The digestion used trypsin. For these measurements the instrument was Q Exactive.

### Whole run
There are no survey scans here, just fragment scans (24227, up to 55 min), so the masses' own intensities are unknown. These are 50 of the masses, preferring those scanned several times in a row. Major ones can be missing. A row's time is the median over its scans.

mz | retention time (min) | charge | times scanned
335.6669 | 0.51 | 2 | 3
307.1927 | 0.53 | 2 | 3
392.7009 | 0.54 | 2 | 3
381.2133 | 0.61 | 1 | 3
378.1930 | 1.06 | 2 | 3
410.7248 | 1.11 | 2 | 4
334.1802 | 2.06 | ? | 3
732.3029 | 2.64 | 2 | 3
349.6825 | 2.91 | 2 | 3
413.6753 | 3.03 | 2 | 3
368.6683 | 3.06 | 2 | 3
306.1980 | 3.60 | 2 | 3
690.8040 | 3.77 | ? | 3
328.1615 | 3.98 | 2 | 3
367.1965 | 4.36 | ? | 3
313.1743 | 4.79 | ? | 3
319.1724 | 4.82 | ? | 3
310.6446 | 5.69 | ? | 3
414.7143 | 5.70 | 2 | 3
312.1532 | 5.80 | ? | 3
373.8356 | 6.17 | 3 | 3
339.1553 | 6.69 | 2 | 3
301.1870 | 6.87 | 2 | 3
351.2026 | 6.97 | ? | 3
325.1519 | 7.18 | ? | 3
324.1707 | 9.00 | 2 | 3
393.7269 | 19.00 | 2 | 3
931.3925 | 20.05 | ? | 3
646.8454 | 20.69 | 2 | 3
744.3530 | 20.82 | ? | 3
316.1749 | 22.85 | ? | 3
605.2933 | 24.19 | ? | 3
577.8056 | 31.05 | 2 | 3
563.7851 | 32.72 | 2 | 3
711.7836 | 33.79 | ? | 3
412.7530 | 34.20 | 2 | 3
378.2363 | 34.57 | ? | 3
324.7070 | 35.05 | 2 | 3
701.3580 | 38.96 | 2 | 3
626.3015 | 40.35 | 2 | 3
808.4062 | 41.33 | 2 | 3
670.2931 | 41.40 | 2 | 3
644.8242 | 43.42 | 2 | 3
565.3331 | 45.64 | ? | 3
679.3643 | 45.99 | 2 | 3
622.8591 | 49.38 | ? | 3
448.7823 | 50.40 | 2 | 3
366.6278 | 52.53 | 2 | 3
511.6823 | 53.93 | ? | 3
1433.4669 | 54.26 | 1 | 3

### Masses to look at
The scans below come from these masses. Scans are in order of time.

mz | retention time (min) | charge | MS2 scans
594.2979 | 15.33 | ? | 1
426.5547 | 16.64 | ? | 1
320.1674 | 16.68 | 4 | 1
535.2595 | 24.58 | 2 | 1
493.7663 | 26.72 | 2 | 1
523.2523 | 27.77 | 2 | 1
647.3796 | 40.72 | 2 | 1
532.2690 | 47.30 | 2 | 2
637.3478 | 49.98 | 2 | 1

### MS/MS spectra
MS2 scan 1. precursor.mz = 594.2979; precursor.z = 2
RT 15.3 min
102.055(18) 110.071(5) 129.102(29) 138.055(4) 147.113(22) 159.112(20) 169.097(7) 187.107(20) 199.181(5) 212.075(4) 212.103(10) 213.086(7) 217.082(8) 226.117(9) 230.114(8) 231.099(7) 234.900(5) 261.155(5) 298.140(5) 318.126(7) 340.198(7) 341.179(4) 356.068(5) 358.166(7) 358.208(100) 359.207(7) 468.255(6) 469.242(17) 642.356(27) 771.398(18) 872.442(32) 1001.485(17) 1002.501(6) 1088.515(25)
Suggested sequence: VSETEGVQPNK
Reliability: 0.99
Annotated peaks: 102.055: E immonium, 129.102: y1-H2O, 147.113: y1, 159.112: a2, 169.097: b2-H2O, 187.107: b2, 212.103: internal PN, 213.086: internal ET-H2O, 217.082: internal SE, 226.117: internal QP, 231.099: internal ET, 261.155: y2, 298.140: b3-H2O, 318.126: internal SET, 340.198: y3-H2O, 341.179: y3-NH3, 358.208: y3, 468.255: y4-H2O, 469.242: y4-NH3, 642.356: y6, 771.398: y7, 872.442: y8, 1001.485: y9, 1088.515: y10

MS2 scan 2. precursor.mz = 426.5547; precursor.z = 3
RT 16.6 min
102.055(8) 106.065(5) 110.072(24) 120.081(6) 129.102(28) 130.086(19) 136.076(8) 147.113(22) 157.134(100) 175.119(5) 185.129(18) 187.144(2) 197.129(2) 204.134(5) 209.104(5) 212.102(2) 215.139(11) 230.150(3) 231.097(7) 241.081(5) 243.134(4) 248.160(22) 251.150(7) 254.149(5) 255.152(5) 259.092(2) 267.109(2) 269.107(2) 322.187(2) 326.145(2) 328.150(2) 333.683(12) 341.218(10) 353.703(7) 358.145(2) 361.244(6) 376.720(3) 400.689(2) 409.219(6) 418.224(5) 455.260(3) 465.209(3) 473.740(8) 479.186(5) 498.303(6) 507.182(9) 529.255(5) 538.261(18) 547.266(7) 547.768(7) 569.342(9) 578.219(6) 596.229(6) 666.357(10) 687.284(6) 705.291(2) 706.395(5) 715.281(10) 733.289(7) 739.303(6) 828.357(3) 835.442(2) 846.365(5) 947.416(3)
Suggested sequence: ALEEEHAHLTK
Reliability: 0.99
Annotated peaks: 102.055: E immonium, 110.072: H immonium, 129.102: y1-H2O, 130.086: y1-NH3, 147.113: y1, 157.134: a2, 185.129: b2, 187.144: internal LT-CO, 197.129: internal LT-H2O, 209.104: internal HA, 215.139: internal LT, 230.150: y2-H2O, 231.097: internal EE-CO, 241.081: internal EE-H2O, 243.134: internal LE, 248.160: y2, 251.150: internal HL, 259.092: internal EE, 267.109: internal EH, 322.187: internal AHL, 353.703: y6^2+, 361.244: y3, 409.219: y7-H2O^2+, 418.224: y7^2+, 473.740: y8-H2O^2+, 498.303: y4, 538.261: y9-H2O^2+, 547.266: y9^2+, 547.768: y9^2+ iso1, 569.342: y5, 706.395: y6, 835.442: y7

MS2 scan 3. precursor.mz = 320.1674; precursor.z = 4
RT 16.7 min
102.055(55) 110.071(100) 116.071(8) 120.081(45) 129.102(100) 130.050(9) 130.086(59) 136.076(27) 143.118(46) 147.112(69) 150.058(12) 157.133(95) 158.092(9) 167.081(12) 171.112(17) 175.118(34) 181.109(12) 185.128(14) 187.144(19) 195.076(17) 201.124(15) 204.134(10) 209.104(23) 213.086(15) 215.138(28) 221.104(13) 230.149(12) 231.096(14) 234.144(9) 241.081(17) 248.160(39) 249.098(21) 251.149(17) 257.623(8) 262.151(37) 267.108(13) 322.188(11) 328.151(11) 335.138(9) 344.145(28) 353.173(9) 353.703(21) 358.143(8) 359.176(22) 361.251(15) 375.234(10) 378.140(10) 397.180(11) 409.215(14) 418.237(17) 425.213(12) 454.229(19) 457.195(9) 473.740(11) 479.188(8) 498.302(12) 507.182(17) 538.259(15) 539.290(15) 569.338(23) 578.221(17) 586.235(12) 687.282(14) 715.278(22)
The same neutral mass as scan 2, at another charge and at about the same time. Shared peaks include scan 2's b2, y1, y2, y4, y5 and y6^2+.
Suggested sequence: ALEEEHAHLTK
Reliability: 0.99
Annotated peaks: 102.055: E immonium, 110.071: H immonium, 116.071: y2-NH3^2+, 129.102: y1-H2O, 130.086: y1-NH3, 147.112: y1, 157.133: a2, 185.128: b2, 230.149: y2-H2O, 248.160: y2, 322.188: internal AHL, 353.703: y6^2+, 409.215: y7-H2O^2+, 473.740: y8-H2O^2+, 498.302: y4, 538.259: y9-H2O^2+, 569.338: y5

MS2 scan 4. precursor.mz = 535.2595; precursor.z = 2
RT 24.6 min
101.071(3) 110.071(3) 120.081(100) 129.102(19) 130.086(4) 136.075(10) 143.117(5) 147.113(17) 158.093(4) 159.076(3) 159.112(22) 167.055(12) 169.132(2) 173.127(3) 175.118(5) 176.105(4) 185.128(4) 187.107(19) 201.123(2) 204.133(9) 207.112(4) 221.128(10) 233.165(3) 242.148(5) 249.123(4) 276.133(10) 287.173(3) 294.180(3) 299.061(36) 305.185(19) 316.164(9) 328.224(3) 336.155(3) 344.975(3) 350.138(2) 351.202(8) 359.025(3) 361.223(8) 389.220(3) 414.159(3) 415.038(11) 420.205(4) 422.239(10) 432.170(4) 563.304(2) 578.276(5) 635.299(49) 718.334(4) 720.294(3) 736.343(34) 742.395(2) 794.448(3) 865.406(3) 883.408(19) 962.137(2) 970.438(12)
Suggested sequence: VSFTGGTDTGK
Reliability: 0.99
Annotated peaks: 120.081: F immonium, 129.102: y1-H2O, 130.086: y1-NH3, 147.113: y1, 159.076: internal TG, 159.112: a2, 187.107: b2, 204.133: y2, 221.128: internal FT-CO, 249.123: internal FT, 287.173: y3-H2O, 305.185: y3, 316.164: b3-H2O, 336.155: internal SFT, 420.205: y4, 578.276: y6, 635.299: y7, 718.334: y8-H2O, 736.343: y8, 865.406: y9-H2O, 883.408: y9, 970.438: y10

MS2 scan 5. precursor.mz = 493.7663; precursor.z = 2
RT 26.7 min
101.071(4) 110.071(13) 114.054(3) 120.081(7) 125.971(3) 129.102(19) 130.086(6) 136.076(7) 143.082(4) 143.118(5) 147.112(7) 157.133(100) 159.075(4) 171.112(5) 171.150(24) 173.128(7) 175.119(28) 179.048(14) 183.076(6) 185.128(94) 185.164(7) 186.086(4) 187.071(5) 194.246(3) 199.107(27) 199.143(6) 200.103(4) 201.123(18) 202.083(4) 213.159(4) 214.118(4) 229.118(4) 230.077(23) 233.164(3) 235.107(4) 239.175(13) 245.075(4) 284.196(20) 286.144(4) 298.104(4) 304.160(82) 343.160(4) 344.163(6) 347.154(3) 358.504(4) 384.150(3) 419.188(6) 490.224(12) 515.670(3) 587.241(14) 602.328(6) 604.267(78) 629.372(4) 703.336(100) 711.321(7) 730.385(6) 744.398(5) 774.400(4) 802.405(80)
Suggested sequence: ALVVNADER
Reliability: 0.99
Annotated peaks: 157.133: a2, 159.075: internal AD-CO, 171.150: internal VV-CO, 175.119: y1, 185.128: b2, 185.164: internal LV-CO, 186.086: internal NA, 187.071: internal AD, 199.143: internal VV, 213.159: internal LV, 214.118: internal VN, 245.075: internal DE, 284.196: b3, 304.160: y2, 419.188: y3, 490.224: y4, 587.241: y5-NH3, 604.267: y5, 703.336: y6, 802.405: y7

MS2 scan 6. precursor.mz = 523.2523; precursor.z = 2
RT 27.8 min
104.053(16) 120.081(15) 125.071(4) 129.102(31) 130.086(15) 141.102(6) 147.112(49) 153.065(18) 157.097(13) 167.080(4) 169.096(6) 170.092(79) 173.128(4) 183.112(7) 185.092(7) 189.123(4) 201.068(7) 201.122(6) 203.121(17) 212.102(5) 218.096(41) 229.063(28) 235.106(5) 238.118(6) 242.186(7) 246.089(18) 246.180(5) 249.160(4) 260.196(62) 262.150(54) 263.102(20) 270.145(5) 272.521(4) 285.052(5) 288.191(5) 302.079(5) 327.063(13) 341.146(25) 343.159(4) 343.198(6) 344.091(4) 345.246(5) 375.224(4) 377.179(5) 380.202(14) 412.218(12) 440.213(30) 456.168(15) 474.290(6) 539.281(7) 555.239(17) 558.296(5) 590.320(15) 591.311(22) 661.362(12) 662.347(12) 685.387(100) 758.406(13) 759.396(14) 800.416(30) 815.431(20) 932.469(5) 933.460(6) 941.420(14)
Suggested sequence: NMDPNEVVK
Reliability: 0.99
Annotated peaks: 104.053: M immonium, 129.102: y1-H2O, 130.086: y1-NH3, 147.112: y1, 218.096: a2, 229.063: b2-NH3, 246.089: b2, 246.180: y2, 341.146: internal PNE, 343.159: internal NEV, 343.198: y6^2+, 344.091: b3-NH3, 345.246: y3, 440.213: internal PNEV, 456.168: internal DPNE, 474.290: y4, 539.281: internal PNEVV, 685.387: y6, 800.416: y7

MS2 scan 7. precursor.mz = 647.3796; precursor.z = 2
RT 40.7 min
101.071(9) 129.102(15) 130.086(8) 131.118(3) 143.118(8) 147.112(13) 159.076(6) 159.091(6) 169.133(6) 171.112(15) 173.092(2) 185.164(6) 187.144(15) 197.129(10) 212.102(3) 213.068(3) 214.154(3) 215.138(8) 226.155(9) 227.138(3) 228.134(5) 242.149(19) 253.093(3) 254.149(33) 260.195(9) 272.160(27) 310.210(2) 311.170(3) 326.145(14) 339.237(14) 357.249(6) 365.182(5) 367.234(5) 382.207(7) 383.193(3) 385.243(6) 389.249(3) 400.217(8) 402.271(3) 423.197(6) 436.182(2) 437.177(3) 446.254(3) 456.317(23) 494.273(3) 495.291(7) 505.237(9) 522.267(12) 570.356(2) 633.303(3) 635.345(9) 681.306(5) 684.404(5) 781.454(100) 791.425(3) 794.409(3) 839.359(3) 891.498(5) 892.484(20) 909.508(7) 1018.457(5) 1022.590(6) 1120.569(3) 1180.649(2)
Suggested sequence: IGTLQPNNPVIK
Reliability: 0.99
Annotated peaks: 101.071: Q immonium, 129.102: y1-H2O, 130.086: y1-NH3, 143.118: a2, 147.112: y1, 159.076: internal GT, 169.133: internal PV-CO, 171.112: b2, 187.144: internal TL-CO, 197.129: internal PV, 212.102: internal PN, 214.154: internal LQ-CO, 215.138: internal TL, 242.149: internal LQ, 254.149: b3-H2O, 260.195: y2, 272.160: b3, 310.210: internal PVI, 311.170: internal NPV, 326.145: internal PNN, 357.249: a4, 367.234: b4-H2O, 385.243: b4, 400.217: internal GTLQ, 423.197: internal PNNP, 456.317: y4, 495.291: b5-H2O, 522.267: internal PNNPV, 570.356: y5, 635.345: internal PNNPVI, 684.404: y6, 781.454: y7, 892.484: y8-NH3, 909.508: y8, 1022.590: y9, 1180.649: y11

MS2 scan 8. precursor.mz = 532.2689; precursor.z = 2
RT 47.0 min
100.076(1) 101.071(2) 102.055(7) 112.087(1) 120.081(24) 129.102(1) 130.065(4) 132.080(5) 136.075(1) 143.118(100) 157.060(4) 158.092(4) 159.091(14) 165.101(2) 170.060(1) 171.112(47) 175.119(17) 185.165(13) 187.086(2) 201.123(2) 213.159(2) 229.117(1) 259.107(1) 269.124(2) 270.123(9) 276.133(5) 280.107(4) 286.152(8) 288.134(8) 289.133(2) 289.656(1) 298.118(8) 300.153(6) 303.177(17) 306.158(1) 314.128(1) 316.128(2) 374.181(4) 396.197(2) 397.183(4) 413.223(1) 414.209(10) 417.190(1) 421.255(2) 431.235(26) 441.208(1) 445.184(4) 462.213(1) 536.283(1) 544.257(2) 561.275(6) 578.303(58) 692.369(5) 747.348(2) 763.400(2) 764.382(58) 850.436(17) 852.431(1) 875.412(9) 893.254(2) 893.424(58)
Suggested sequence: AVEWFQQR
Reliability: 0.99
Annotated peaks: 101.071: Q immonium, 102.055: E immonium, 112.087: R-NH3 immonium, 120.081: F immonium, 143.118: a2, 158.092: y1-NH3, 159.091: W immonium, 171.112: b2, 175.119: y1, 201.123: internal VE-CO, 229.117: internal VE, 276.133: internal FQ, 286.152: y2-NH3, 288.134: internal EW-CO, 289.656: y4^2+, 298.118: internal EW-H2O, 300.153: b3, 303.177: y2, 316.128: internal EW, 374.181: y5-NH3^2+, 413.223: y3-H2O, 414.209: y3-NH3, 431.235: y3, 462.213: internal WFQ, 561.275: y4-NH3, 578.303: y4, 747.348: y5-NH3, 764.382: y5, 875.412: y6-H2O, 893.424: y6

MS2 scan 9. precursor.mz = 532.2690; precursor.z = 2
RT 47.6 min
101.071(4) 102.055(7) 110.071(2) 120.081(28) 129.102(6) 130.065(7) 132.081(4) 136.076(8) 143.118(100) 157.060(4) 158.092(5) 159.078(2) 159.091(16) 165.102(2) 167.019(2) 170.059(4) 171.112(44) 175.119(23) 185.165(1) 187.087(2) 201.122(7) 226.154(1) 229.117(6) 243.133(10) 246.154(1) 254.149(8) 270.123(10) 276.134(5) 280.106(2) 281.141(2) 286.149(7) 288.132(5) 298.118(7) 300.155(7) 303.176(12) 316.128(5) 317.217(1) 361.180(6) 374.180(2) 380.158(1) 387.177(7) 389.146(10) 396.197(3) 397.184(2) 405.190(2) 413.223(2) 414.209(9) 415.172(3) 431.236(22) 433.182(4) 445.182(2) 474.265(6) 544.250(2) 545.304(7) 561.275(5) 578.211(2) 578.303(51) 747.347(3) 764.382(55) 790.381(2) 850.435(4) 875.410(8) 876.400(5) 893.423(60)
The same precursor as scan 8. The peaks in common include scan 8's b2, b3, y1, y2, y3, y4, y5 and y6.
Suggested sequence: AVEWFQQR
Reliability: 0.99
Annotated peaks: 101.071: Q immonium, 102.055: E immonium, 120.081: F immonium, 143.118: a2, 158.092: y1-NH3, 159.091: W immonium, 171.112: b2, 175.119: y1, 201.122: internal VE-CO, 229.117: internal VE, 276.134: internal FQ, 281.141: y4-NH3^2+, 286.149: y2-NH3, 288.132: internal EW-CO, 298.118: internal EW-H2O, 300.155: b3, 303.176: y2, 316.128: internal EW, 374.180: y5-NH3^2+, 413.223: y3-H2O, 414.209: y3-NH3, 431.236: y3, 561.275: y4-NH3, 578.303: y4, 764.382: y5, 875.410: y6-H2O, 876.400: y6-NH3, 893.423: y6

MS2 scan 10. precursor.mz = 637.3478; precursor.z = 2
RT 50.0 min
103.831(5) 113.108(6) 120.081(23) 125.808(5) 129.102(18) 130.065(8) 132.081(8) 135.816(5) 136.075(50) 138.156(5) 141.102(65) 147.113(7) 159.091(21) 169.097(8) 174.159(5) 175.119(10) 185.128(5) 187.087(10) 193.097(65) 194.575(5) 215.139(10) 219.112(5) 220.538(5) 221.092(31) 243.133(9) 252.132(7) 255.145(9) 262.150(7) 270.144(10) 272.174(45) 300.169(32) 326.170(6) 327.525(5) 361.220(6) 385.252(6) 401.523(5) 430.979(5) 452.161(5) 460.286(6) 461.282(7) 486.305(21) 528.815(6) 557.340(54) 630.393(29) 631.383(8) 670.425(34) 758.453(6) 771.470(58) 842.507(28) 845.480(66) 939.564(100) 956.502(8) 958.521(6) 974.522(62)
Suggested sequence: LWESQGLVVSR
Reliability: 0.99
Annotated peaks: 159.091: W immonium, 175.119: y1, 262.150: y2, 272.174: a2, 300.169: b2, 361.220: y3, 460.286: y4, 630.393: y6, 758.453: y7, 845.480: y8, 956.502: y9-H2O, 974.522: y9

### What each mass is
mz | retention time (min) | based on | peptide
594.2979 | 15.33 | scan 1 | VSETEGVQPNK
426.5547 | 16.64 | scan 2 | ALEEEHAHLTK
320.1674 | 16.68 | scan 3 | ALEEEHAHLTK
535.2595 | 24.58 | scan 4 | VSFTGGTDTGK
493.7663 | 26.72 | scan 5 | ALVVNADER
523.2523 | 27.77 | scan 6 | NMDPNEVVK
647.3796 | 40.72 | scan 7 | IGTLQPNNPVIK
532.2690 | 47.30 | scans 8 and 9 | AVEWFQQR
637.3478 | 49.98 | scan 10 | LWESQGLVVSR